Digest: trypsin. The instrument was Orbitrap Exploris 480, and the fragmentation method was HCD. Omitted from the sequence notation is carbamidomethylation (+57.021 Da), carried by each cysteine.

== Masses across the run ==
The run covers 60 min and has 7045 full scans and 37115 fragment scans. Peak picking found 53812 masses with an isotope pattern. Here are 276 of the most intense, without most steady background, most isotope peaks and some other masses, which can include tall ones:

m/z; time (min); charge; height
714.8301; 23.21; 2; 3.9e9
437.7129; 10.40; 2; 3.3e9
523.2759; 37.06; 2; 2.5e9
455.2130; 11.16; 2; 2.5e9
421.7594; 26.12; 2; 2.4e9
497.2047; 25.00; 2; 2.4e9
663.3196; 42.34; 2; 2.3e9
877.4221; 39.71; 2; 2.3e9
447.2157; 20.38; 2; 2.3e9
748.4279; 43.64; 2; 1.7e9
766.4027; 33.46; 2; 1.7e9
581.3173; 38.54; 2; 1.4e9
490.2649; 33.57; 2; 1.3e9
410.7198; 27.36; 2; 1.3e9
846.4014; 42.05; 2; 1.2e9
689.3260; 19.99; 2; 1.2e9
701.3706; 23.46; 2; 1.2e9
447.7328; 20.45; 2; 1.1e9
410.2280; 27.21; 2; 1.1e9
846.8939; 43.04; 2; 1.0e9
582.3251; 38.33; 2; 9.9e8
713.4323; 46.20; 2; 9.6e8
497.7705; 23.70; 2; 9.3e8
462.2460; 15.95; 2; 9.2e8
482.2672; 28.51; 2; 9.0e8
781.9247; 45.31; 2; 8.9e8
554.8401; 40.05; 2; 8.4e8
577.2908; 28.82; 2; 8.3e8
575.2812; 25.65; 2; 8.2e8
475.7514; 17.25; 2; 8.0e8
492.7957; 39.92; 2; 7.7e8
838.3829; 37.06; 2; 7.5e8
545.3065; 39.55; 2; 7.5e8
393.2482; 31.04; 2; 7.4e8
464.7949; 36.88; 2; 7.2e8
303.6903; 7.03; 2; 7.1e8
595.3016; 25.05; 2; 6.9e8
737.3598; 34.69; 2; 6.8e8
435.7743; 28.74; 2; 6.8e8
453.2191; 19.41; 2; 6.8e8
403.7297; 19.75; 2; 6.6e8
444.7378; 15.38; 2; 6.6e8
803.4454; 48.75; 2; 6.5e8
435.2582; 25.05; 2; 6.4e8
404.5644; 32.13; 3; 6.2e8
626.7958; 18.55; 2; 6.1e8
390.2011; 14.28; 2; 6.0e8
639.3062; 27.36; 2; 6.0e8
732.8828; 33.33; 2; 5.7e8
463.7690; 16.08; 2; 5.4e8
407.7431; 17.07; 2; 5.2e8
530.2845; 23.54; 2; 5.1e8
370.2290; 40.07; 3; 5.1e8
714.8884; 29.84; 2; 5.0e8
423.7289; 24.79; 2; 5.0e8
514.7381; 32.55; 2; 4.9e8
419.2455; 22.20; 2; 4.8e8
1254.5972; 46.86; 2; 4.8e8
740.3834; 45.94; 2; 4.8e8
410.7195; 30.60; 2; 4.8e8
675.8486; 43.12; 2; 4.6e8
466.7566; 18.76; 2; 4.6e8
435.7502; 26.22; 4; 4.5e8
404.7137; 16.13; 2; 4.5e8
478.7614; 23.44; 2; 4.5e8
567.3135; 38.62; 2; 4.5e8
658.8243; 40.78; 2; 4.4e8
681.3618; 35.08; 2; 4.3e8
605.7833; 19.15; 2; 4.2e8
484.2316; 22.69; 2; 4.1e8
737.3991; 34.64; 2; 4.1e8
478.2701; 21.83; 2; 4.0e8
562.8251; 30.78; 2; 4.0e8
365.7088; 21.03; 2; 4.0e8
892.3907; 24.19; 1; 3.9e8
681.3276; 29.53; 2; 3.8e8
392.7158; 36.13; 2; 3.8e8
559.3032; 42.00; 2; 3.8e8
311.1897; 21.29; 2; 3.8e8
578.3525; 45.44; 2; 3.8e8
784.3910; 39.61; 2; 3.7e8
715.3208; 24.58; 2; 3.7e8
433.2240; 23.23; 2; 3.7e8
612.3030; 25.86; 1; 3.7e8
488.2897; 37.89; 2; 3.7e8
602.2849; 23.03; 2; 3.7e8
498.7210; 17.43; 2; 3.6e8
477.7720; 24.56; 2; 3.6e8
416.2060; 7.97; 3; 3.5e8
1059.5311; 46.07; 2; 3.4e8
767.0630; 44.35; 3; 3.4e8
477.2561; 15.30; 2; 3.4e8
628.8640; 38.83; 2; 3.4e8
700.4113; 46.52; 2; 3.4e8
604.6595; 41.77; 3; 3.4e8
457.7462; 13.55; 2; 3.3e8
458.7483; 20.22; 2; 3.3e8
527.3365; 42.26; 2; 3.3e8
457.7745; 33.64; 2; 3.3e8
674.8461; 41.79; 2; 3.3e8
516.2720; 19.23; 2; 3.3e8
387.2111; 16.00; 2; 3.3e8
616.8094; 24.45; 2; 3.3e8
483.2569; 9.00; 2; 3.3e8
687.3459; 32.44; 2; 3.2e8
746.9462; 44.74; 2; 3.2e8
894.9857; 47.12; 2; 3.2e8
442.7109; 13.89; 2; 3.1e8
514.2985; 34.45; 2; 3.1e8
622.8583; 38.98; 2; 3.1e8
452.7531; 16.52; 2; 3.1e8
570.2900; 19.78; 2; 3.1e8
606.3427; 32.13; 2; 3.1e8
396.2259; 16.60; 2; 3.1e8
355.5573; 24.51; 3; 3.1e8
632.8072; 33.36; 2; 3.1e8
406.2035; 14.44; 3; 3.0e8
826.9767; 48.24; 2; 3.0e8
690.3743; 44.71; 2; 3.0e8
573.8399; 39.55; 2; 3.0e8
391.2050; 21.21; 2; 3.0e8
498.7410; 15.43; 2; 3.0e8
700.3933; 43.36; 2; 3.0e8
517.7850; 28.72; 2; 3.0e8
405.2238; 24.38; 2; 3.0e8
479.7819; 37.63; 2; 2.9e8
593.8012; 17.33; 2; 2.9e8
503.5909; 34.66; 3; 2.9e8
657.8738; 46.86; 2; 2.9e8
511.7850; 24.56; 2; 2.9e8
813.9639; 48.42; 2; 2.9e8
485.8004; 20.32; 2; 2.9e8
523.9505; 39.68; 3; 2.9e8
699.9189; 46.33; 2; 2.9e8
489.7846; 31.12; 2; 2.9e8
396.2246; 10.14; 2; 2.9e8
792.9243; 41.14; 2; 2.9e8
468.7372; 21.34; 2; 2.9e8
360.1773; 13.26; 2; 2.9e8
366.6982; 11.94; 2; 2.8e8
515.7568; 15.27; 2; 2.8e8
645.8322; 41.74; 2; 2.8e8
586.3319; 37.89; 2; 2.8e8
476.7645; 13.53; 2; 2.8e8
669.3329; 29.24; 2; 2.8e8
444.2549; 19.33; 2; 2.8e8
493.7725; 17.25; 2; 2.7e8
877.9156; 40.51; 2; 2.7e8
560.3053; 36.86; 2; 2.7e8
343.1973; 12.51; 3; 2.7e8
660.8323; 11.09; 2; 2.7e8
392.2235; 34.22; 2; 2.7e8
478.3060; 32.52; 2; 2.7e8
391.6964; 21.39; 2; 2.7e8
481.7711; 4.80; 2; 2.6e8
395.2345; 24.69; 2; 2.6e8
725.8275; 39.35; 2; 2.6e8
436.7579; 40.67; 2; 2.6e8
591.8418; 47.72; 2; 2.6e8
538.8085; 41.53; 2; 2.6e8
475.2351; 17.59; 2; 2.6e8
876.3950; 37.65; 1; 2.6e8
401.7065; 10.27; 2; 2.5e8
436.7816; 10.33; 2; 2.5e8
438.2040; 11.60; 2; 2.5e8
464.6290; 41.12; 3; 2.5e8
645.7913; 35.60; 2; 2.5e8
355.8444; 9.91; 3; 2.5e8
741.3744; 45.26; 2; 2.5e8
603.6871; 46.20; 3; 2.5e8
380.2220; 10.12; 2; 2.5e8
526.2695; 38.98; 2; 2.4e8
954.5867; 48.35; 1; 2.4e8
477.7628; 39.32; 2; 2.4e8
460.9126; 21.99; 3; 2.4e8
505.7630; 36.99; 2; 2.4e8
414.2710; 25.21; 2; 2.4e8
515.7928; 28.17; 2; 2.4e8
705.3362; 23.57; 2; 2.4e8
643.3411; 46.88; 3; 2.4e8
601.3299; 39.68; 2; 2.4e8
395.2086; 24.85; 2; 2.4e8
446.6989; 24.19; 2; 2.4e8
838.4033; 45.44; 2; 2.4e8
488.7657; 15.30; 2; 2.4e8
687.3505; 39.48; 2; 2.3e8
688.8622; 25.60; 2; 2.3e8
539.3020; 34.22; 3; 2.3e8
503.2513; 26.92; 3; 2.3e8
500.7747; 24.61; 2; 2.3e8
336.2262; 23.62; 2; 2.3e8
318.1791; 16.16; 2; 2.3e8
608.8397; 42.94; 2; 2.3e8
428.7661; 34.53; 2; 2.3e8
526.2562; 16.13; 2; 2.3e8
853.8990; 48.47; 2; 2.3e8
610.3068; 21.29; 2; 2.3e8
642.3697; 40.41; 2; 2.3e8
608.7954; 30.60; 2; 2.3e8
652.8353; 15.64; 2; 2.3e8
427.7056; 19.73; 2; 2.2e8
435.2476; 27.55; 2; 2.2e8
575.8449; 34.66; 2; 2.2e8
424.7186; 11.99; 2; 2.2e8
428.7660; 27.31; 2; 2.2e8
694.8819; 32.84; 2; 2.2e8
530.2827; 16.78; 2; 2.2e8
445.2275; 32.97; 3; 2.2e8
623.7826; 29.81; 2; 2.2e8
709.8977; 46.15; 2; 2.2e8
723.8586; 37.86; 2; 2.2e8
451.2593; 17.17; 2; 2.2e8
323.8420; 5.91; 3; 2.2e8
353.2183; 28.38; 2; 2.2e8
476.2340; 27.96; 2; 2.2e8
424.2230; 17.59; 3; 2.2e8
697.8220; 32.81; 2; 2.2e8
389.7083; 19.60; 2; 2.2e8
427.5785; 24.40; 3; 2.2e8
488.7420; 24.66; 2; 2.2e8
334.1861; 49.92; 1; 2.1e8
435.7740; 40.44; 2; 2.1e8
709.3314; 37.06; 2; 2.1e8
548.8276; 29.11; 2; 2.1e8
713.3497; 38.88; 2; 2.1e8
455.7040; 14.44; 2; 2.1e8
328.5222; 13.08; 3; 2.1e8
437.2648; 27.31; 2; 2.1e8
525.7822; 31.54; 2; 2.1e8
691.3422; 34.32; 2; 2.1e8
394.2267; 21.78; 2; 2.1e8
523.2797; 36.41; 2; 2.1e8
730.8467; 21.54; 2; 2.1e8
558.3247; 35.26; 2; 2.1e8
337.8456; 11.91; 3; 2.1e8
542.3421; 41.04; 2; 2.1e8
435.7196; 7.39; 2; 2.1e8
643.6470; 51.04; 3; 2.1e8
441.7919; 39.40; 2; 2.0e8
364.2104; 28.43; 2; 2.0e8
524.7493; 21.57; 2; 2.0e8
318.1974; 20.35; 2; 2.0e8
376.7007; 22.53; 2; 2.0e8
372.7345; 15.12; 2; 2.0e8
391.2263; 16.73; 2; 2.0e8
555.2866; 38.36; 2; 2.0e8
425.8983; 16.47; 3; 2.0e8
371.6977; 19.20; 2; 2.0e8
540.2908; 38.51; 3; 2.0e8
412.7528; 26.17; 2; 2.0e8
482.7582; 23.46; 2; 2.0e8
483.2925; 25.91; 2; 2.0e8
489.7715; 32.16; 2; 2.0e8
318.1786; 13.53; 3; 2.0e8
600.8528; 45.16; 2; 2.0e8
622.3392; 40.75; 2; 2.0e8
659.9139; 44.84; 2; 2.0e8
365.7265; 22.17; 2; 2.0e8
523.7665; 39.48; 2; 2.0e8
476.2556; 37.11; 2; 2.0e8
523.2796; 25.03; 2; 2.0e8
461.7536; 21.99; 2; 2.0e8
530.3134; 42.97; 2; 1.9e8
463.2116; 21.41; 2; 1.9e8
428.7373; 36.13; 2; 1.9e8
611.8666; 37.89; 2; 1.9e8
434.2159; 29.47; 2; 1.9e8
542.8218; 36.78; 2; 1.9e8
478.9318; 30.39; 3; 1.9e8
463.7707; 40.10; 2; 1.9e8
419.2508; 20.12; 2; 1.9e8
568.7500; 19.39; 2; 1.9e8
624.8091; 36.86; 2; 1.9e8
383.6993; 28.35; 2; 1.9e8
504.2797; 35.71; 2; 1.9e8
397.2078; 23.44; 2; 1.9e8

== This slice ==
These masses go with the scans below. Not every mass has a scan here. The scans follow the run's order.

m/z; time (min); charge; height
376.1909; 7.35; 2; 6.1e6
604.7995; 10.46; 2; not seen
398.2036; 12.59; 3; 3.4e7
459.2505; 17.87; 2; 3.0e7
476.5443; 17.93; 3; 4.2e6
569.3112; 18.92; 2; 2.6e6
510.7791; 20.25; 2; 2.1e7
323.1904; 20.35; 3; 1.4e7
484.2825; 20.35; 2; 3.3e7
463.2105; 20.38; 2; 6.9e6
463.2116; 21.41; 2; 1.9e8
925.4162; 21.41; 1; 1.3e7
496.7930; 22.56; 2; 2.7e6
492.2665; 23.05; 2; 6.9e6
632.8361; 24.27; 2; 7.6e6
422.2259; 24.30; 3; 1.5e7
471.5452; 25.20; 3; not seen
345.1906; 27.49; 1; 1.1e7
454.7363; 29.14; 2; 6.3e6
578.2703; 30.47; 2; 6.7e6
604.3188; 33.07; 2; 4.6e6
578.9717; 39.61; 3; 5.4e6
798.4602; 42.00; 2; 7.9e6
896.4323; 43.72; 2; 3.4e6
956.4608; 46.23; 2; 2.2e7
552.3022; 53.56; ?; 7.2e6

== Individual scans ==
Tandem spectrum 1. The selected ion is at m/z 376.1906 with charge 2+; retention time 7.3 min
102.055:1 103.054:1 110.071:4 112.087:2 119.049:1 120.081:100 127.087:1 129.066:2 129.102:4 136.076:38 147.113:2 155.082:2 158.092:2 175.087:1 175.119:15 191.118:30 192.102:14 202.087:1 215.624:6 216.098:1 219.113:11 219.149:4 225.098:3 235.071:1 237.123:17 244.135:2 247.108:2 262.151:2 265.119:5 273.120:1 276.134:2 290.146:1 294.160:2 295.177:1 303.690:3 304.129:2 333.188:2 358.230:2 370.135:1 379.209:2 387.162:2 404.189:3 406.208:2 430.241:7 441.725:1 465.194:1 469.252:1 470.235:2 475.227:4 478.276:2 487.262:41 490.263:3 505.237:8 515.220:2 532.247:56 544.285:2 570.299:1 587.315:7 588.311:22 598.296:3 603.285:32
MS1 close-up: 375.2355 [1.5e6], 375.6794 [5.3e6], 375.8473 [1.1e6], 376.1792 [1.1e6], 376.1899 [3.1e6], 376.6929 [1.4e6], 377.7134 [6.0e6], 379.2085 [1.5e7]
Assignment: YTGPASR 99%
Peak assignments:
| m/z | ion |
|---|---|
| 175.119 | y1 |
| 262.151 | y2 |
| 333.188 | y3 |
| 430.241 | y4 |
| 215.624 | y4++ |
| 487.262 | y5 |
| 244.135 | y5++ |
| 588.311 | y6 |
| 265.119 | b2 |
| 158.092 | y1-NH3 |
| 469.252 | y5-H2O |
| 470.235 | y5-NH3 |
| 570.299 | y6-H2O |
| 247.108 | b2-H2O |
| 304.129 | b3-H2O |
| 237.123 | a2 |
| 112.087 | imm R-NH3 |
| 136.076 | imm Y |
Another precursor seems to contribute: FAGANDR, 2+, precursor 375.68. Ions: b2 219.113, b3 276.134, y2 290.146, y3 404.189, y4 475.227, y5 532.247, y6 603.285

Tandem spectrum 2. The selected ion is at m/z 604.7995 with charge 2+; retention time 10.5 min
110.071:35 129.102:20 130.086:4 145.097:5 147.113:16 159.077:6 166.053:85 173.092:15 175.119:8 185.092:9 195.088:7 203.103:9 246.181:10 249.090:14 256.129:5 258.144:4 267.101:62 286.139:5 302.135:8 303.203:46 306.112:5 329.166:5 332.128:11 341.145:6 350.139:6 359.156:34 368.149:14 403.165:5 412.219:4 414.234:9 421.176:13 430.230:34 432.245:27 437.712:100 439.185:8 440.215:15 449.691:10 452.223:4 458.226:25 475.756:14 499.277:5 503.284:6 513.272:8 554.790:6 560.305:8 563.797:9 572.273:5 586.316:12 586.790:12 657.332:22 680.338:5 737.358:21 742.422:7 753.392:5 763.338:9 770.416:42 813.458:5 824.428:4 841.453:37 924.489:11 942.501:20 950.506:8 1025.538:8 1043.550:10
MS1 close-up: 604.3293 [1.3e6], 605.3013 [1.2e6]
Assignment: KGSGQQAIATTM[Oxidation] 90%
Peak assignments:
| m/z | ion |
|---|---|
| 166.053 | y1 |
| 267.101 | y2 |
| 368.149 | y3 |
| 439.185 | y4 |
| 657.332 | b7 |
| 329.166 | b7++ |
| 770.416 | b8 |
| 841.453 | b9 |
| 942.501 | b10 |
| 1043.550 | b11 |
| 203.103 | y2-CH4SO |
| 249.090 | y2-H2O |
| 350.139 | y3-H2O |
| 421.176 | y4-H2O |
| 256.129 | b3-NH3 |
| 753.392 | b8-NH3 |
| 824.428 | b9-NH3 |
| 924.489 | b10-H2O |
| 1025.538 | b11-H2O |
| 513.272 | b11-H2O++ |
| 742.422 | a8 |
| 813.458 | a9 |

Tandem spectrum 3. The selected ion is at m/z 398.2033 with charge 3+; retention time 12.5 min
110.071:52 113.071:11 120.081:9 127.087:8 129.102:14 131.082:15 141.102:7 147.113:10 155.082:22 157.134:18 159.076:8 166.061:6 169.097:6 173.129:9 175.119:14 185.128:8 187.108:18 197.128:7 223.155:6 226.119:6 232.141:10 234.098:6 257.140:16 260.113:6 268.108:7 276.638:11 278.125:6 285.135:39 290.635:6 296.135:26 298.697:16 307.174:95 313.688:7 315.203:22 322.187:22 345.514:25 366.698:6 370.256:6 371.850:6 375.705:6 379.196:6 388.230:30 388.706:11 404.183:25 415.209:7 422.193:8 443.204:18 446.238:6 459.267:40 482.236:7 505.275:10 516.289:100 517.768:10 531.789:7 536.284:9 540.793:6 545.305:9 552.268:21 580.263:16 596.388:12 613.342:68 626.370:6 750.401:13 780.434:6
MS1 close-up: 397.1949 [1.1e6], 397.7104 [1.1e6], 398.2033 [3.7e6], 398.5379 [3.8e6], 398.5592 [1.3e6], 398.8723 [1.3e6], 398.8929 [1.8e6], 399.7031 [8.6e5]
Assignment: GTHFHPGAGVGR 99%
Peak assignments:
| m/z | ion |
|---|---|
| 175.119 | y1 |
| 232.141 | y2 |
| 388.230 | y4 |
| 459.267 | y5 |
| 516.289 | y6 |
| 613.342 | y7 |
| 307.174 | y7++ |
| 750.401 | y8 |
| 375.705 | y8++ |
| 517.768 | y10++ |
| 345.514 | y10+++ |
| 379.196 | y11+++ |
| 159.076 | b2 |
| 296.135 | b3 |
| 443.204 | b4 |
| 580.263 | b5 |
| 290.635 | b5++ |
| 278.125 | b3-H2O |
| 131.082 | a2 |
| 415.209 | a4 |
| 552.268 | a5 |
| 127.087 | int. PG-CO |
| 155.082 | int. PG |
| 226.119 | int. PGA |
| 257.140 | int. HF-CO |
| 285.135 | int. HF |
| 422.193 | int. HFH |
| 110.071 | imm H |
| 120.081 | imm F |

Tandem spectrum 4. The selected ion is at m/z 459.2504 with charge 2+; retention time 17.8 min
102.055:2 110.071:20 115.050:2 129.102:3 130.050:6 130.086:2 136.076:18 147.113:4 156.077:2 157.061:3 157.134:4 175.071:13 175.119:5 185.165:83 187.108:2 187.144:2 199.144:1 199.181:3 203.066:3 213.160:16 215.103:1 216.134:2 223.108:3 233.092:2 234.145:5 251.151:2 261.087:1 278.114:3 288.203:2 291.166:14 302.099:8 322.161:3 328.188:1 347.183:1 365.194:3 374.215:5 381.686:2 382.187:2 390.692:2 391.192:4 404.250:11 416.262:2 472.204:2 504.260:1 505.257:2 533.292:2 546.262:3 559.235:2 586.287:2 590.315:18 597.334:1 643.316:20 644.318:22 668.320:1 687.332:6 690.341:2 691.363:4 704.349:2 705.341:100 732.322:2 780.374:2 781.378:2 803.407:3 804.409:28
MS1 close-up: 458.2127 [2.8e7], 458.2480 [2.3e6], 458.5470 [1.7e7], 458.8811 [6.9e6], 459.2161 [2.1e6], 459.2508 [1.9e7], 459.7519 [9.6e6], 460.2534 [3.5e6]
Assignment: LVDGELGSK 99%
Peak assignments:
| m/z | ion |
|---|---|
| 147.113 | y1 |
| 234.145 | y2 |
| 291.166 | y3 |
| 404.250 | y4 |
| 533.292 | y5 |
| 590.315 | y6 |
| 705.341 | y7 |
| 804.409 | y8 |
| 213.160 | b2 |
| 328.188 | b3 |
| 129.102 | y1-H2O |
| 130.086 | y1-NH3 |
| 216.134 | y2-H2O |
| 687.332 | y7-H2O |
| 185.165 | a2 |
| 187.108 | int. VD-CO |
| 215.103 | int. VD |
| 302.099 | int. DGE |
| 102.055 | imm E |

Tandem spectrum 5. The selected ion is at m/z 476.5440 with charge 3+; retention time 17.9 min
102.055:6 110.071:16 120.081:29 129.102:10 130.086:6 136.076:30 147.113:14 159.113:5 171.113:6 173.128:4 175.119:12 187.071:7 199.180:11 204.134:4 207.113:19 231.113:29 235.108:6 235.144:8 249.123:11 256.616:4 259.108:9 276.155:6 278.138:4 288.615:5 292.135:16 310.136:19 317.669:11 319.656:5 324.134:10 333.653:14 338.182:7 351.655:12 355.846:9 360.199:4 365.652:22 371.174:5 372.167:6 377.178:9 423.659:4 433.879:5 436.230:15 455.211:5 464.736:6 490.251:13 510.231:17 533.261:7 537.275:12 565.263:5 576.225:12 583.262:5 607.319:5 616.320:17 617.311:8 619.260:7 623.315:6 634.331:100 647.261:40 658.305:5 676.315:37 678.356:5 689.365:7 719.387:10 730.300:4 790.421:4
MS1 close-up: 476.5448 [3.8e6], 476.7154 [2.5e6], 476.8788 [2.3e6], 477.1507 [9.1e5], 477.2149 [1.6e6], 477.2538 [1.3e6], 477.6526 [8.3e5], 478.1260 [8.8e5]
Assignment: AYHGM[Oxidation]AM[Oxidation]PTFNR 99%
Peak assignments:
| m/z | ion |
|---|---|
| 175.119 | y1 |
| 436.230 | y3 |
| 537.275 | y4 |
| 634.331 | y5 |
| 317.669 | y5++ |
| 235.108 | b2 |
| 372.167 | b3 |
| 576.225 | b5 |
| 288.615 | b5++ |
| 647.261 | b6 |
| 324.134 | b6++ |
| 616.320 | y5-H2O |
| 583.262 | b6-CH4SO |
| 730.300 | b7-CH4SO |
| 207.113 | a2 |
| 455.211 | prec-CH4SO+++ |
| 231.113 | int. TF-H2O |
| 249.123 | int. TF |
| 110.071 | imm H |
| 120.081 | imm F |
| 136.076 | imm Y |

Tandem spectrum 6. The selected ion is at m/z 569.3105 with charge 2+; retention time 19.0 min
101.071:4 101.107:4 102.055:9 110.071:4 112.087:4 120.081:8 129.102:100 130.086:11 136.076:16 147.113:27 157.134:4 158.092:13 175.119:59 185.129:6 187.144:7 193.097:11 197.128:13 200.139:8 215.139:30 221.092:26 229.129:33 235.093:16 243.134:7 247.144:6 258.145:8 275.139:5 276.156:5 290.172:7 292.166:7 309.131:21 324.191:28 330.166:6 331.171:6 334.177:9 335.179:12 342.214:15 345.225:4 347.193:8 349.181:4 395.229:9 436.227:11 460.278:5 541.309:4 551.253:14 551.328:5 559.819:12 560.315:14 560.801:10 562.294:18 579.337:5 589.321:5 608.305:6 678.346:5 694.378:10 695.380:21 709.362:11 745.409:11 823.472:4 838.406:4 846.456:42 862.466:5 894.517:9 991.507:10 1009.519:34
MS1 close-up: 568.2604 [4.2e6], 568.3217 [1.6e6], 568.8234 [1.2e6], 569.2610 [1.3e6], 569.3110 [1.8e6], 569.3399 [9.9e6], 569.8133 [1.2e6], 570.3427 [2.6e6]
Assignment: KYTGVELAEK 99%
Peak assignments:
| m/z | ion |
|---|---|
| 147.113 | y1 |
| 276.156 | y2 |
| 347.193 | y3 |
| 460.278 | y4 |
| 589.321 | y5 |
| 745.409 | y7 |
| 846.456 | y8 |
| 1009.519 | y9 |
| 292.166 | b2 |
| 678.346 | b6 |
| 862.466 | b8 |
| 991.507 | b9 |
| 129.102 | y1-H2O |
| 130.086 | y1-NH3 |
| 258.145 | y2-H2O |
| 330.166 | y3-NH3 |
| 275.139 | b2-NH3 |
| 101.107 | a1 |
| 560.801 | prec-NH3++ |
| 102.055 | imm E |
| 136.076 | imm Y |

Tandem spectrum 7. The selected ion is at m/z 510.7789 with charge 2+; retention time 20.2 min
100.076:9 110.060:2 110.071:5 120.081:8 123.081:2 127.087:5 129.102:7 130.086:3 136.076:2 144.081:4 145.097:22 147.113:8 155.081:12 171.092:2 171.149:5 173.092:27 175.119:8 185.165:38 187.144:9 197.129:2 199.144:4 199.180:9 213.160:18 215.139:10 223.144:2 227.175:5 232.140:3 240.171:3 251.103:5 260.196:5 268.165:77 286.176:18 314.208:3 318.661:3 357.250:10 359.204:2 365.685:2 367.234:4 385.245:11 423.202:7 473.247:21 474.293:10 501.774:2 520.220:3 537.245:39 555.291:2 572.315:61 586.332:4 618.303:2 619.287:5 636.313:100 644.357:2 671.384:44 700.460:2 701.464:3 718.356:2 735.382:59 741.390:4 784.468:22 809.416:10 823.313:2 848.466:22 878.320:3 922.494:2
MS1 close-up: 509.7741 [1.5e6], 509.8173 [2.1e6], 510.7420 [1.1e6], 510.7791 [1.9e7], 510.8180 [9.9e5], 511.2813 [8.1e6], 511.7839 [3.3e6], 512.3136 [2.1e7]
Assignment: ATLVVNTM[Oxidation]R 99%
Peak assignments:
| m/z | ion |
|---|---|
| 175.119 | y1 |
| 423.202 | y3 |
| 537.245 | y4 |
| 636.313 | y5 |
| 318.661 | y5++ |
| 735.382 | y6 |
| 848.466 | y7 |
| 173.092 | b2 |
| 286.176 | b3 |
| 385.245 | b4 |
| 359.204 | y3-CH4SO |
| 473.247 | y4-CH4SO |
| 520.220 | y4-NH3 |
| 572.315 | y5-CH4SO |
| 618.303 | y5-H2O |
| 619.287 | y5-NH3 |
| 671.384 | y6-CH4SO |
| 718.356 | y6-NH3 |
| 784.468 | y7-CH4SO |
| 155.081 | b2-H2O |
| 268.165 | b3-H2O |
| 367.234 | b4-H2O |
| 145.097 | a2 |
| 357.250 | a4 |
| 501.774 | prec-H2O++ |
| 171.149 | int. VV-CO |
| 185.165 | int. LV-CO |
| 187.144 | int. TL-CO |
| 197.129 | int. TL-H2O |
| 199.144 | int. VV |
| 213.160 | int. LV |
| 215.139 | int. TL |
| 314.208 | int. TLV |

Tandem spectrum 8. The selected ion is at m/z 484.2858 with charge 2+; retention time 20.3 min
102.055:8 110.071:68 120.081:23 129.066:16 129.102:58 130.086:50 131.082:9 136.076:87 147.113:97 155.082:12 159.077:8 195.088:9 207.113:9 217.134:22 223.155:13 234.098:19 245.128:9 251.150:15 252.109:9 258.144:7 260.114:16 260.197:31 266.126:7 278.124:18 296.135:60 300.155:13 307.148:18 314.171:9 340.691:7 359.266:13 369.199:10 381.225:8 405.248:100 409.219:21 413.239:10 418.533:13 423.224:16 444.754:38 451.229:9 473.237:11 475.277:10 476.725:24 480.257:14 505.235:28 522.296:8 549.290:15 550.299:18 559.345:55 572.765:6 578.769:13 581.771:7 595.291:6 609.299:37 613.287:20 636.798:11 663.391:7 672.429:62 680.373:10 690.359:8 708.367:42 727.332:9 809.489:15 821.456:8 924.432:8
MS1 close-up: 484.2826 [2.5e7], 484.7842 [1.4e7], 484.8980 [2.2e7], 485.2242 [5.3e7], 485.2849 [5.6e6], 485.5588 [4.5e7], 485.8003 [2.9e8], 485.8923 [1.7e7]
Assignment: GTHIAEVLK 90%
Peak assignments:
| m/z | ion |
|---|---|
| 147.113 | y1 |
| 260.197 | y2 |
| 359.266 | y3 |
| 559.345 | y5 |
| 672.429 | y6 |
| 809.489 | y7 |
| 405.248 | y7++ |
| 159.077 | b2 |
| 296.135 | b3 |
| 409.219 | b4 |
| 480.257 | b5 |
| 609.299 | b6 |
| 708.367 | b7 |
| 821.456 | b8 |
| 129.102 | y1-H2O |
| 130.086 | y1-NH3 |
| 278.124 | b3-H2O |
| 690.359 | b7-H2O |
| 131.082 | a2 |
| 381.225 | a4 |
| 680.373 | a7 |
| 475.277 | prec-H2O++ |
| 223.155 | int. HI-CO |
| 251.150 | int. HI |
| 300.155 | int. AEV |
| 314.171 | int. IAE |
| 413.239 | int. IAEV |
| 451.229 | int. HIAE |
| 102.055 | imm E |
| 110.071 | imm H |

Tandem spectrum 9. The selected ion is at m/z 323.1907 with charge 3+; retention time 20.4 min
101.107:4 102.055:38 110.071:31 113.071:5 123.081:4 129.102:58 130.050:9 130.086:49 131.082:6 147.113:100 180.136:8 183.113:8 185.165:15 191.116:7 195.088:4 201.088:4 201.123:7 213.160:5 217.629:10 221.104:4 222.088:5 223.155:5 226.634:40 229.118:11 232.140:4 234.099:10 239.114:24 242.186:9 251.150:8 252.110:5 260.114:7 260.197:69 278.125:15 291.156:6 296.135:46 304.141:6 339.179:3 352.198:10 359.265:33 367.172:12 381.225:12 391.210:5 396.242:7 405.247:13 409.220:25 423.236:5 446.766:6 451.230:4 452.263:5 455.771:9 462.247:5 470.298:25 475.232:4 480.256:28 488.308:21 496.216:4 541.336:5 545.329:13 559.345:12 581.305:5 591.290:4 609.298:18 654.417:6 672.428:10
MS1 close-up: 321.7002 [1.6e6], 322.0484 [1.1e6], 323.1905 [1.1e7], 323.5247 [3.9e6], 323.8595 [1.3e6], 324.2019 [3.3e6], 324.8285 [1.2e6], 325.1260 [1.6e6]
Same neutral mass as scan 8, in a different charge state and at about the same time. Shared peaks include scan 8's b5, b6, y1, y2, y3, y5, y6 and y7++.
Assignment: GTHIAEVLK 99%
Peak assignments:
| m/z | ion |
|---|---|
| 147.113 | y1 |
| 260.197 | y2 |
| 359.265 | y3 |
| 180.136 | y3++ |
| 488.308 | y4 |
| 559.345 | y5 |
| 672.428 | y6 |
| 405.247 | y7++ |
| 455.771 | y8++ |
| 296.135 | b3 |
| 409.220 | b4 |
| 480.256 | b5 |
| 609.298 | b6 |
| 129.102 | y1-H2O |
| 130.086 | y1-NH3 |
| 242.186 | y2-H2O |
| 470.298 | y4-H2O |
| 541.336 | y5-H2O |
| 654.417 | y6-H2O |
| 396.242 | y7-H2O++ |
| 446.766 | y8-H2O++ |
| 278.125 | b3-H2O |
| 391.210 | b4-H2O |
| 462.247 | b5-H2O |
| 591.290 | b6-H2O |
| 131.082 | a2 |
| 381.225 | a4 |
| 452.263 | a5 |
| 581.305 | a6 |
| 185.165 | int. VL-CO |
| 201.088 | int. AE |
| 201.123 | int. EV-CO |
| 213.160 | int. VL |
| 221.104 | int. TH-H2O |
| 223.155 | int. HI-CO |
| 229.118 | int. EV |
| 239.114 | int. TH |
| 251.150 | int. HI |
| 352.198 | int. THI |
| 423.236 | int. THIA |
| 451.230 | int. HIAE |
| 101.107 | imm K |
| 102.055 | imm E |
| 110.071 | imm H |

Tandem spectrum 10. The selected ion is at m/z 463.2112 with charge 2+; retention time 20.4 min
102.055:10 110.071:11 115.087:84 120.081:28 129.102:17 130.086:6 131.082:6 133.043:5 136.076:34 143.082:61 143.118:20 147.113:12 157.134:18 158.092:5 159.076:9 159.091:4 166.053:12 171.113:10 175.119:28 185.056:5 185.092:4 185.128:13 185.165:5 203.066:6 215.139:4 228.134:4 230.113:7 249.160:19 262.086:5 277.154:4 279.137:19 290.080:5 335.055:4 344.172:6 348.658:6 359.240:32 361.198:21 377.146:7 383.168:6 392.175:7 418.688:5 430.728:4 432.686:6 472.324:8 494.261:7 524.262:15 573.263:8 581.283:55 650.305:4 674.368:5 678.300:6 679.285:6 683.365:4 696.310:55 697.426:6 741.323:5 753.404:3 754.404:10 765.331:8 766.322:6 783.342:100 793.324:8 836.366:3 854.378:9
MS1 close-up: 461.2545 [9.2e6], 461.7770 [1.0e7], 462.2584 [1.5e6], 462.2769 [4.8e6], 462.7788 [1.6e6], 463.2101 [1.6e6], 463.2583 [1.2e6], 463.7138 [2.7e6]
Assignment: AASDGYWR 99%
Peak assignments:
| m/z | ion |
|---|---|
| 175.119 | y1 |
| 361.198 | y2 |
| 524.262 | y3 |
| 581.283 | y4 |
| 696.310 | y5 |
| 348.658 | y5++ |
| 783.342 | y6 |
| 392.175 | y6++ |
| 854.378 | y7 |
| 143.082 | b2 |
| 230.113 | b3 |
| 158.092 | y1-NH3 |
| 344.172 | y2-NH3 |
| 678.300 | y5-H2O |
| 679.285 | y5-NH3 |
| 765.331 | y6-H2O |
| 766.322 | y6-NH3 |
| 383.168 | y6-H2O++ |
| 836.366 | y7-H2O |
| 418.688 | y7-H2O++ |
| 115.087 | a2 |
| 131.082 | int. AS-CO |
| 159.076 | int. AS |
| 185.056 | int. SD-H2O |
| 203.066 | int. SD |
| 136.076 | imm Y |
| 159.091 | imm W |

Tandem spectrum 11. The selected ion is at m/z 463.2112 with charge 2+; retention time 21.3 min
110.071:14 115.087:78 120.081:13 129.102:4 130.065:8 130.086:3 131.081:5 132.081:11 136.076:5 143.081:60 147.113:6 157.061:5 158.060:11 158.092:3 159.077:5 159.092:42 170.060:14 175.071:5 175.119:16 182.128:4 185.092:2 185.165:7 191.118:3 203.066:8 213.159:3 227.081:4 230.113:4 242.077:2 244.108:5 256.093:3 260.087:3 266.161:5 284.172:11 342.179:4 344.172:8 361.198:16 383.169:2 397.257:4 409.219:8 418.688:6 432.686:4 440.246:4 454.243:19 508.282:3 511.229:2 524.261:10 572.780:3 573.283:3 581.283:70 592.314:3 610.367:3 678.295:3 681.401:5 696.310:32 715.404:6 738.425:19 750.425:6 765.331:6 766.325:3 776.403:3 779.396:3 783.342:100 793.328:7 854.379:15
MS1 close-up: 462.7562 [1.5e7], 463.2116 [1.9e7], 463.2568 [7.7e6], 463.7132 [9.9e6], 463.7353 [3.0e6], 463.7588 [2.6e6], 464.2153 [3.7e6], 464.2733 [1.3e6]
Same precursor as scan 10. The peaks in common include scan 10's b3, y1, y2, y3, y4, y5, y6 and y7.
Assignment: AASDGYWR 99%
Peak assignments:
| m/z | ion |
|---|---|
| 175.119 | y1 |
| 361.198 | y2 |
| 524.261 | y3 |
| 581.283 | y4 |
| 696.310 | y5 |
| 783.342 | y6 |
| 854.379 | y7 |
| 143.081 | b2 |
| 230.113 | b3 |
| 158.092 | y1-NH3 |
| 344.172 | y2-NH3 |
| 678.295 | y5-H2O |
| 765.331 | y6-H2O |
| 383.169 | y6-H2O++ |
| 418.688 | y7-H2O++ |
| 115.087 | a2 |
| 131.081 | int. AS-CO |
| 159.077 | int. AS |
| 175.071 | int. SD-CO |
| 203.066 | int. SD |
| 242.077 | int. SDG-H2O |
| 260.087 | int. SDG |
| 136.076 | imm Y |
| 159.092 | imm W |

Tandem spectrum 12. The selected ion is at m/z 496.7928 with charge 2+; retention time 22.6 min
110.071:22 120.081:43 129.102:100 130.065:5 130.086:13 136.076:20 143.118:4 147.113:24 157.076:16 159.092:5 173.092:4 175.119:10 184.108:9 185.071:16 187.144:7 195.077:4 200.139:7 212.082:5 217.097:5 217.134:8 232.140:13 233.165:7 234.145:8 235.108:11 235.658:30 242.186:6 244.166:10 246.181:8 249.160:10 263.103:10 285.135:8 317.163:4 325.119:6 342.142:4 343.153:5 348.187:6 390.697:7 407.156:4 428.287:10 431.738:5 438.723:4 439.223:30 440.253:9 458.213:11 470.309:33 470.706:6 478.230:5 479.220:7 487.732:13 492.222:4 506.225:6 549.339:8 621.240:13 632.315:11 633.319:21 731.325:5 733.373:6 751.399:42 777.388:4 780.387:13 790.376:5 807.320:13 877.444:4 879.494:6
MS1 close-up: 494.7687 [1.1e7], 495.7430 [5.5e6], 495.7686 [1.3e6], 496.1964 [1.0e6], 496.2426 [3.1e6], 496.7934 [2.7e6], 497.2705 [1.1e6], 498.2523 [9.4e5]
Assignment: LKSDFGVVK 98%
Peak assignments:
| m/z | ion |
|---|---|
| 147.113 | y1 |
| 246.181 | y2 |
| 549.339 | y5 |
| 751.399 | y7 |
| 879.494 | y8 |
| 440.253 | y8++ |
| 242.186 | b2 |
| 129.102 | y1-H2O |
| 130.086 | y1-NH3 |
| 431.738 | y8-NH3++ |
| 407.156 | int. SDFG |
| 478.230 | int. KSDF |
| 120.081 | imm F |

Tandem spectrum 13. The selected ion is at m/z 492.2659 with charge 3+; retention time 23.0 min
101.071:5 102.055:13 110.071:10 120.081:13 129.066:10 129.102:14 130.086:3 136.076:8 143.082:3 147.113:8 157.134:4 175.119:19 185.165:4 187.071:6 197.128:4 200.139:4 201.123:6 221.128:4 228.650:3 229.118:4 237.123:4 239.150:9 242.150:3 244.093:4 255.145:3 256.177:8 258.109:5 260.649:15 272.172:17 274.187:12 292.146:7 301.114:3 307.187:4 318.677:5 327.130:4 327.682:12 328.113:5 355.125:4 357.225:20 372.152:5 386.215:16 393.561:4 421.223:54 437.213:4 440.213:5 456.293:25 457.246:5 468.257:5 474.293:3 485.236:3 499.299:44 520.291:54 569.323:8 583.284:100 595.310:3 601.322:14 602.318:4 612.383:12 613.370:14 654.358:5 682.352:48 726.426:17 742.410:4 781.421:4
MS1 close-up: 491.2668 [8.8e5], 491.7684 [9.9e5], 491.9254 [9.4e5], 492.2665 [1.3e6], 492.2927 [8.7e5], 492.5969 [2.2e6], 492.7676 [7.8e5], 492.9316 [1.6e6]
Assignment: none found
Seems to contain ions of: AGENILNPR, 2+, precursor 492.27. Ions: b2 129.066, y1 175.119, b3 258.109, y2 272.172, b4 372.152, y3 386.215, b5 485.236, y4 499.299, y5 612.383, y6 726.426

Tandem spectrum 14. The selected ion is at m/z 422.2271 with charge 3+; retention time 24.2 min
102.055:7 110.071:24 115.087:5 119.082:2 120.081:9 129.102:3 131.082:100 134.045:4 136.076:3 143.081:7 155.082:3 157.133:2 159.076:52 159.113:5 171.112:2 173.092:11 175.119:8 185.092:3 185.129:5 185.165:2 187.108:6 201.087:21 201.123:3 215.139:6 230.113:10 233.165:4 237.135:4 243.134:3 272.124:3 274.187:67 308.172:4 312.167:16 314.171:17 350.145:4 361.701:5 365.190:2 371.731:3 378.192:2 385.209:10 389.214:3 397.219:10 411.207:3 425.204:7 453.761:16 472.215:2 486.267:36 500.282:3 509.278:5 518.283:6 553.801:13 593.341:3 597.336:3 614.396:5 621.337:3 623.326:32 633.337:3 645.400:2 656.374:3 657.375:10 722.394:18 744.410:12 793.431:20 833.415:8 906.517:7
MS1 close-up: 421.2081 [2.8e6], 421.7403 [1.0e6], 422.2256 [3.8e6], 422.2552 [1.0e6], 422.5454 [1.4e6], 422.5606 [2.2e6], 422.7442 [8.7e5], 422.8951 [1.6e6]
Assignment: SAAELAVHPDVR 99%
Peak assignments:
| m/z | ion |
|---|---|
| 175.119 | y1 |
| 274.187 | y2 |
| 389.214 | y3 |
| 486.267 | y4 |
| 623.326 | y5 |
| 312.167 | y5++ |
| 722.394 | y6 |
| 361.701 | y6++ |
| 793.431 | y7 |
| 397.219 | y7++ |
| 906.517 | y8 |
| 453.761 | y8++ |
| 518.283 | y9++ |
| 553.801 | y10++ |
| 159.076 | b2 |
| 230.113 | b3 |
| 509.278 | y9-H2O++ |
| 131.082 | a2 |
| 115.087 | int. AA-CO |
| 143.081 | int. AA |
| 157.133 | int. LA-CO |
| 171.112 | int. AV |
| 173.092 | int. AE-CO |
| 185.129 | int. LA |
| 201.087 | int. AE |
| 215.139 | int. EL-CO |
| 237.135 | int. VH |
| 243.134 | int. EL |
| 272.124 | int. AAE |
| 308.172 | int. AVH |
| 314.171 | int. AEL |
| 350.145 | int. HPD |
| 385.209 | int. AAEL |
| 102.055 | imm E |
| 110.071 | imm H |

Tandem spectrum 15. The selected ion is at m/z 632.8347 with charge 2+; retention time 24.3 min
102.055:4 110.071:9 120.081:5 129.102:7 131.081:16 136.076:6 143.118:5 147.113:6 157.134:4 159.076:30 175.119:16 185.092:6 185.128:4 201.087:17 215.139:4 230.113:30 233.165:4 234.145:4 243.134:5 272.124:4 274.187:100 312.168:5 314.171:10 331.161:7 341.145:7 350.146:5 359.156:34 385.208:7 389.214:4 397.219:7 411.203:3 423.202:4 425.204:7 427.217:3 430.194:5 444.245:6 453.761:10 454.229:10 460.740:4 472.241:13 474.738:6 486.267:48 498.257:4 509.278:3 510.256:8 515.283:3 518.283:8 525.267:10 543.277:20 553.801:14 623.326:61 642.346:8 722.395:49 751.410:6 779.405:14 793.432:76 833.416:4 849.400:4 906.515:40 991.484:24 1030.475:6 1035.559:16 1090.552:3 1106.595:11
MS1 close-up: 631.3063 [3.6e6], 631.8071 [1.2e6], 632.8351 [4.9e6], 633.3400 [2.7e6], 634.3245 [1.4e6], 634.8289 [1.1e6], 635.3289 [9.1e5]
Same neutral mass as scan 14, in a different charge state and at about the same time. Shared peaks include that scan's y5, y6, y7, y7++, y8, y8++, y9++ and y10++.
Assignment: SAAELAVHPDVR 99%
Peak assignments:
| m/z | ion |
|---|---|
| 175.119 | y1 |
| 274.187 | y2 |
| 389.214 | y3 |
| 486.267 | y4 |
| 623.326 | y5 |
| 722.395 | y6 |
| 793.432 | y7 |
| 397.219 | y7++ |
| 906.515 | y8 |
| 453.761 | y8++ |
| 1035.559 | y9 |
| 518.283 | y9++ |
| 1106.595 | y10 |
| 553.801 | y10++ |
| 159.076 | b2 |
| 230.113 | b3 |
| 359.156 | b4 |
| 472.241 | b5 |
| 543.277 | b6 |
| 642.346 | b7 |
| 779.405 | b8 |
| 991.484 | b10 |
| 1090.552 | b11 |
| 509.278 | y9-H2O++ |
| 341.145 | b4-H2O |
| 454.229 | b5-H2O |
| 525.267 | b6-H2O |
| 131.081 | a2 |
| 331.161 | a4 |
| 444.245 | a5 |
| 515.283 | a6 |
| 751.410 | a8 |
| 157.134 | int. LA-CO |
| 185.128 | int. LA |
| 201.087 | int. AE |
| 215.139 | int. EL-CO |
| 243.134 | int. EL |
| 272.124 | int. AAE |
| 314.171 | int. AEL |
| 350.146 | int. HPD |
| 385.208 | int. AAEL |
| 102.055 | imm E |
| 110.071 | imm H |

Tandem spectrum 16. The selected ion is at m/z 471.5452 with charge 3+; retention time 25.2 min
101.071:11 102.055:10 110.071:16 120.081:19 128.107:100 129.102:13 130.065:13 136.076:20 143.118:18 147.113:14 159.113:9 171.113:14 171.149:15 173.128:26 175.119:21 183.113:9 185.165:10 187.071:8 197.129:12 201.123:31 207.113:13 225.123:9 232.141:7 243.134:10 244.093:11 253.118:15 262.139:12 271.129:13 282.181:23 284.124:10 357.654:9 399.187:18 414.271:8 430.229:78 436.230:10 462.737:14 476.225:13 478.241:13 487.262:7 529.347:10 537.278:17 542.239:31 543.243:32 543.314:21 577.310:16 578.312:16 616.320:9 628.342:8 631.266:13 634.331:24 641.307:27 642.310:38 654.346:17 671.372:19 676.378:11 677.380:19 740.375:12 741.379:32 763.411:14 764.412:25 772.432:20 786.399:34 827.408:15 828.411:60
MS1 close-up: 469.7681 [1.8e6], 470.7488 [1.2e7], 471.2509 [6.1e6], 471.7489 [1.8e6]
Assignment: AYHGMAM[Oxidation]PTFNR picked at isotope +1 75%; alternatively another sequence or form 25%
Peak assignments:
| m/z | ion |
|---|---|
| 175.119 | y1 |
| 436.230 | y3 |
| 537.278 | y4 |
| 634.331 | y5 |
| 631.266 | b6 |
| 616.320 | y5-H2O |
| 207.113 | a2 |
| 110.071 | imm H |
| 120.081 | imm F |
| 136.076 | imm Y |

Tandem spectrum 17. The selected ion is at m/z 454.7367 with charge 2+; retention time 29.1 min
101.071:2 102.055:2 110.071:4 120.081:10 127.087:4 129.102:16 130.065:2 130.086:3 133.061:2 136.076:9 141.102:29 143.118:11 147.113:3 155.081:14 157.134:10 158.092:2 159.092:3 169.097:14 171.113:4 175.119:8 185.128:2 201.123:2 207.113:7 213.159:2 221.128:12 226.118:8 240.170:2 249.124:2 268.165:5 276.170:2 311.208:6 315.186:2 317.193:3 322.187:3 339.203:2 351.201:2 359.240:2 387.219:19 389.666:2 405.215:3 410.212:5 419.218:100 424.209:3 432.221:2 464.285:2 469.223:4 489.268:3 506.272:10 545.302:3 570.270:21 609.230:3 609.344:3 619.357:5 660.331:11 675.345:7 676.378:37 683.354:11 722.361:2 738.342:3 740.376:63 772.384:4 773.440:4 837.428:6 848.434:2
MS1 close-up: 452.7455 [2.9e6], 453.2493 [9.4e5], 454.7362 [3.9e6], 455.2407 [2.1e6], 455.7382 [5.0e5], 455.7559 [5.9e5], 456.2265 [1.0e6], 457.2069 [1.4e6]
Assignment: APGLTM[Oxidation]FR 99%
Peak assignments:
| m/z | ion |
|---|---|
| 175.119 | y1 |
| 322.187 | y2 |
| 469.223 | y3 |
| 570.270 | y4 |
| 683.354 | y5 |
| 740.376 | y6 |
| 837.428 | y7 |
| 419.218 | y7++ |
| 169.097 | b2 |
| 226.118 | b3 |
| 339.203 | b4 |
| 158.092 | y1-NH3 |
| 506.272 | y4-CH4SO |
| 619.357 | y5-CH4SO |
| 676.378 | y6-CH4SO |
| 722.361 | y6-H2O |
| 387.219 | y7-CH4SO++ |
| 410.212 | y7-H2O++ |
| 141.102 | a2 |
| 311.208 | a4 |
| 127.087 | int. PG-CO |
| 143.118 | int. GL-CO |
| 155.081 | int. PG |
| 171.113 | int. GL |
| 268.165 | int. PGL |
| 120.081 | imm F |
Another precursor seems to contribute: TFDLDAAR, 2+, precursor 454.73. Ions: b2 249.124, y3 317.193, y4 432.221, y5 545.302, y6 660.331

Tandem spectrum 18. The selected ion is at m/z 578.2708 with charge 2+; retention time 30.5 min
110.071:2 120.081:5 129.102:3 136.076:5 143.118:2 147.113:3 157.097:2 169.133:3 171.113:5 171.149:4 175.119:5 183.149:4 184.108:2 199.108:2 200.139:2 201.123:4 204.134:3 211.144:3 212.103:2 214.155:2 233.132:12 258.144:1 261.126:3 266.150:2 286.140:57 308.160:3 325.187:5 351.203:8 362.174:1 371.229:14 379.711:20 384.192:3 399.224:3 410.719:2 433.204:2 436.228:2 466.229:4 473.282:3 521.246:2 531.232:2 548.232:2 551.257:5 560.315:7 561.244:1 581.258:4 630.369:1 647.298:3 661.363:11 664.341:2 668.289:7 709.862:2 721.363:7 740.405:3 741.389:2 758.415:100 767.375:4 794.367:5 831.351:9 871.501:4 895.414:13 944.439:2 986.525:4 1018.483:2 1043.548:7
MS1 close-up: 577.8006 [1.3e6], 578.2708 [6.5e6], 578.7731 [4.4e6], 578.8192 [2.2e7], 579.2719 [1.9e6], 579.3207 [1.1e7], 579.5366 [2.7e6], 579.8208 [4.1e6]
Assignment: M[Oxidation]ITFVDEER 90%
Peak assignments:
| m/z | ion |
|---|---|
| 175.119 | y1 |
| 433.204 | y3 |
| 548.232 | y4 |
| 647.298 | y5 |
| 794.367 | y6 |
| 895.414 | y7 |
| 261.126 | b2 |
| 362.174 | b3 |
| 233.132 | a2 |
| 120.081 | imm F |

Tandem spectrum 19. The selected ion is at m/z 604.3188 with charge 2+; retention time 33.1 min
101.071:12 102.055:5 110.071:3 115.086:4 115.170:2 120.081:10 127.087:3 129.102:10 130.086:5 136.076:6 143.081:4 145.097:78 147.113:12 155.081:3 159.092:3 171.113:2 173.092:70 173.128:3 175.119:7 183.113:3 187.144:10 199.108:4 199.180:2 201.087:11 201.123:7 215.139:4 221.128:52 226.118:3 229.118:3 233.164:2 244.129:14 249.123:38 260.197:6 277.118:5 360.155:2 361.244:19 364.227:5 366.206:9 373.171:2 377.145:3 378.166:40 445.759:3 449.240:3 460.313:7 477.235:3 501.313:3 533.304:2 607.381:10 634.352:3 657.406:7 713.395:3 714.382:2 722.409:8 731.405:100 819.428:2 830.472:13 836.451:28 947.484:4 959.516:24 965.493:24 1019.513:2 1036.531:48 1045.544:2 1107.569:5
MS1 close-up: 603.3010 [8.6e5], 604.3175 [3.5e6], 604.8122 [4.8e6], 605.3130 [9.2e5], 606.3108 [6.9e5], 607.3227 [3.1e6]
Assignment: TFEVPTTGTVR 99%
Peak assignments:
| m/z | ion |
|---|---|
| 175.119 | y1 |
| 533.304 | y5 |
| 634.352 | y6 |
| 731.405 | y7 |
| 366.206 | y7++ |
| 830.472 | y8 |
| 959.516 | y9 |
| 249.123 | b2 |
| 378.166 | b3 |
| 477.235 | b4 |
| 713.395 | y7-H2O |
| 714.382 | y7-NH3 |
| 360.155 | b3-H2O |
| 221.128 | a2 |
| 449.240 | a4 |
| 102.055 | imm E |
| 120.081 | imm F |

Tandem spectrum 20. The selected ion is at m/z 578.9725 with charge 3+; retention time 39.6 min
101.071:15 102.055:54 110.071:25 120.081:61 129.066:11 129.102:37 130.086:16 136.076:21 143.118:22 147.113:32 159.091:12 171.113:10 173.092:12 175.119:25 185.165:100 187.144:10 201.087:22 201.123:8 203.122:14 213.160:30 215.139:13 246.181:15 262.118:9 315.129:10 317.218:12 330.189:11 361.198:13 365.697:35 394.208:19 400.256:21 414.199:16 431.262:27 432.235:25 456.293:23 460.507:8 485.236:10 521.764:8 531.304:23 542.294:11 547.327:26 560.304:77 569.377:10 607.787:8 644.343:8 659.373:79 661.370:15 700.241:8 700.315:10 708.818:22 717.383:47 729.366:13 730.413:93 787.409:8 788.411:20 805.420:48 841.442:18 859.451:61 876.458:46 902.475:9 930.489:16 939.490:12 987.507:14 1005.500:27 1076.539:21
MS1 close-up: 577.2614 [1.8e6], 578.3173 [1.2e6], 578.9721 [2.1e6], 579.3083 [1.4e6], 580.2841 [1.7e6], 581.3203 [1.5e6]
Assignment: KSALFNSGAEAVENAVK 99%
Peak assignments:
| m/z | ion |
|---|---|
| 147.113 | y1 |
| 246.181 | y2 |
| 317.218 | y3 |
| 431.262 | y4 |
| 560.304 | y5 |
| 659.373 | y6 |
| 330.189 | y6++ |
| 730.413 | y7 |
| 859.451 | y8 |
| 930.489 | y9 |
| 987.507 | y10 |
| 400.256 | b4 |
| 547.327 | b5 |
| 661.370 | b6 |
| 805.420 | b8 |
| 876.458 | b9 |
| 1005.500 | b10 |
| 1076.539 | b11 |
| 129.102 | y1-H2O |
| 130.086 | y1-NH3 |
| 542.294 | y5-H2O |
| 841.442 | y8-H2O |
| 644.343 | b6-NH3 |
| 365.697 | b7-H2O++ |
| 787.409 | b8-H2O |
| 394.208 | b8-H2O++ |
| 101.071 | int. GA-CO |
| 129.066 | int. GA |
| 143.118 | int. AV-CO |
| 171.113 | int. AV |
| 173.092 | int. AE-CO |
| 201.087 | int. AE |
| 262.118 | int. FN |
| 315.129 | int. ENA |
| 414.199 | int. AVEN |
| 102.055 | imm E |
| 120.081 | imm F |

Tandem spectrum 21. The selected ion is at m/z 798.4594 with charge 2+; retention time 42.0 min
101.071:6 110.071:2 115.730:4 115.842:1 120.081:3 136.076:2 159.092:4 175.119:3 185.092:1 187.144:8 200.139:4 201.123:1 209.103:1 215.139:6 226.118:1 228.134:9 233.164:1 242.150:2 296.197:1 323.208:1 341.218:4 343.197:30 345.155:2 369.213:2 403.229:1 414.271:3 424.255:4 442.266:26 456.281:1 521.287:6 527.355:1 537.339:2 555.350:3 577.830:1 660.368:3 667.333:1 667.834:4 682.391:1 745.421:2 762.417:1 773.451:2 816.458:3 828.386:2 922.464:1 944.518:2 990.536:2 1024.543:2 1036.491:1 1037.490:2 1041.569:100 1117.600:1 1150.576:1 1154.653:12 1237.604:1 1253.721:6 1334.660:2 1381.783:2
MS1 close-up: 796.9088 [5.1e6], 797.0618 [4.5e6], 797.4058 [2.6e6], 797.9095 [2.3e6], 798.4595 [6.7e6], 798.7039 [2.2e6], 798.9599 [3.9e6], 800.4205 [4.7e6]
Assignment: TIQVIPQASAAIVER 99%
Peak assignments:
| m/z | ion |
|---|---|
| 175.119 | y1 |
| 403.229 | y3 |
| 745.421 | y7 |
| 816.458 | y8 |
| 944.518 | y9 |
| 1041.569 | y10 |
| 521.287 | y10++ |
| 1154.653 | y11 |
| 577.830 | y11++ |
| 1253.721 | y12 |
| 1381.783 | y13 |
| 215.139 | b2 |
| 343.197 | b3 |
| 442.266 | b4 |
| 555.350 | b5 |
| 1024.543 | y10-NH3 |
| 682.391 | y13-H2O++ |
| 424.255 | b4-H2O |
| 537.339 | b5-H2O |
| 187.144 | a2 |
| 414.271 | a4 |
| 527.355 | a5 |
| 200.139 | int. QV-CO |
| 226.118 | int. PQ |
| 228.134 | int. QV |
| 242.150 | int. IQ |
| 341.218 | int. IQV |
| 101.071 | imm Q |

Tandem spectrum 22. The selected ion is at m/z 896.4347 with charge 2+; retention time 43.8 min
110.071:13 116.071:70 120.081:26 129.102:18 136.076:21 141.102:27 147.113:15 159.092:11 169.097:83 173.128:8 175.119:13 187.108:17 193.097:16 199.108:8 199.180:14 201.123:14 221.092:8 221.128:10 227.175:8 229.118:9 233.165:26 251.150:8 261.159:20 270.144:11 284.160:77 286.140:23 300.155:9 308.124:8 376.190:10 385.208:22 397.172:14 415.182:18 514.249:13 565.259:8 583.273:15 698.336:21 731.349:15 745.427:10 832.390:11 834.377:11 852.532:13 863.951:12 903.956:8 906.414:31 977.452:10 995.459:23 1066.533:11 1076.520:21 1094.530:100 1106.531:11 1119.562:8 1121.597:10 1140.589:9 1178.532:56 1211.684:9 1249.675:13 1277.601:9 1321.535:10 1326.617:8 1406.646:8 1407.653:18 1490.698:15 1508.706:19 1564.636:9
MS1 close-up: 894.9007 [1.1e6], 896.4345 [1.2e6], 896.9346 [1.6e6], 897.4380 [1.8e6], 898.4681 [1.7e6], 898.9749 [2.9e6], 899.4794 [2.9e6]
Assignment: DLGVEVPEGAIEDYER picked at isotope +1 75%; alternatively another sequence or form 25%
Peak assignments:
| m/z | ion |
|---|---|
| 175.119 | y1 |
| 1178.532 | y10 |
| 1277.601 | y11 |
| 1406.646 | y12 |
| 229.118 | b2 |
| 286.140 | b3 |
| 385.208 | b4 |
| 514.249 | b5 |
| 201.123 | a2 |
| 136.076 | imm Y |
| 1407.653 | y12 isotope |

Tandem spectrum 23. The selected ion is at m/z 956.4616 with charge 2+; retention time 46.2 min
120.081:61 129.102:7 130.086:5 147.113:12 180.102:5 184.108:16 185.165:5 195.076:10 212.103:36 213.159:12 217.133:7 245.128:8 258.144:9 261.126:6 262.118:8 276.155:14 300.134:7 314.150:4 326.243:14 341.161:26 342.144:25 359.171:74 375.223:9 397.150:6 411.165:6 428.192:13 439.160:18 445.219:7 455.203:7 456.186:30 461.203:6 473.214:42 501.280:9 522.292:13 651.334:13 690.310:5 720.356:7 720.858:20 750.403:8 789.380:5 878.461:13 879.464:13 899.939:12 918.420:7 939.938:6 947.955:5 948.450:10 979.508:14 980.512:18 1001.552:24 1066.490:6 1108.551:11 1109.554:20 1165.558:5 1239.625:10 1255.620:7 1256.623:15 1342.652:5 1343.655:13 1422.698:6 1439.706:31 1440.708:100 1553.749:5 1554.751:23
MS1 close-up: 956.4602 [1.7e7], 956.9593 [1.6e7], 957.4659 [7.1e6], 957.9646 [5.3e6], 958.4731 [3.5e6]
Assignment: NPFNPSFETGAVEFVEK 99%
Peak assignments:
| m/z | ion |
|---|---|
| 147.113 | y1 |
| 276.155 | y2 |
| 375.223 | y3 |
| 522.292 | y4 |
| 651.334 | y5 |
| 750.403 | y6 |
| 878.461 | y8 |
| 979.508 | y9 |
| 1108.551 | y10 |
| 1255.620 | y11 |
| 1342.652 | y12 |
| 1439.706 | y13 |
| 720.356 | y13++ |
| 1553.749 | y14 |
| 212.103 | b2 |
| 359.171 | b3 |
| 473.214 | b4 |
| 129.102 | y1-H2O |
| 130.086 | y1-NH3 |
| 258.144 | y2-H2O |
| 195.076 | b2-NH3 |
| 341.161 | b3-H2O |
| 342.144 | b3-NH3 |
| 455.203 | b4-H2O |
| 456.186 | b4-NH3 |
| 184.108 | a2 |
| 445.219 | a4 |
| 217.133 | int. PF-CO |
| 245.128 | int. PF |
| 262.118 | int. FN |
| 461.203 | int. PSFE |
| 120.081 | imm F |
| 879.464 | y8 isotope |

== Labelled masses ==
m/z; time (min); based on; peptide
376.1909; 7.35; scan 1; YTGPASR
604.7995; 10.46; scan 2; KGSGQQAIATTM[Oxidation]
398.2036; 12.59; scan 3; GTHFHPGAGVGR
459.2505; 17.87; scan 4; LVDGELGSK
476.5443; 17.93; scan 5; AYHGM[Oxidation]AM[Oxidation]PTFNR
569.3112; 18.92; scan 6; KYTGVELAEK
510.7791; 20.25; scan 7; ATLVVNTM[Oxidation]R
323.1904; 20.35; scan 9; GTHIAEVLK
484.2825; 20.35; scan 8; GTHIAEVLK
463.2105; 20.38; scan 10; AASDGYWR
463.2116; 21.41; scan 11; AASDGYWR
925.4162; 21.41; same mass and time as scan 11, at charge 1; AASDGYWR
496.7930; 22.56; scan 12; LKSDFGVVK
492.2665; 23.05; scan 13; unassigned
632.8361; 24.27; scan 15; SAAELAVHPDVR
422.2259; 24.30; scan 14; SAAELAVHPDVR
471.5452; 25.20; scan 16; AYHGMAM[Oxidation]PTFNR picked at isotope +1 (uncertain)
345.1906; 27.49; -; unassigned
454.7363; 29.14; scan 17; APGLTM[Oxidation]FR
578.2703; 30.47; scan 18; M[Oxidation]ITFVDEER
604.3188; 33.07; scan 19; TFEVPTTGTVR
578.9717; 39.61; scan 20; KSALFNSGAEAVENAVK
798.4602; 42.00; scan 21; TIQVIPQASAAIVER
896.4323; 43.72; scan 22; DLGVEVPEGAIEDYER picked at isotope +1 (uncertain)
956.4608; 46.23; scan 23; NPFNPSFETGAVEFVEK
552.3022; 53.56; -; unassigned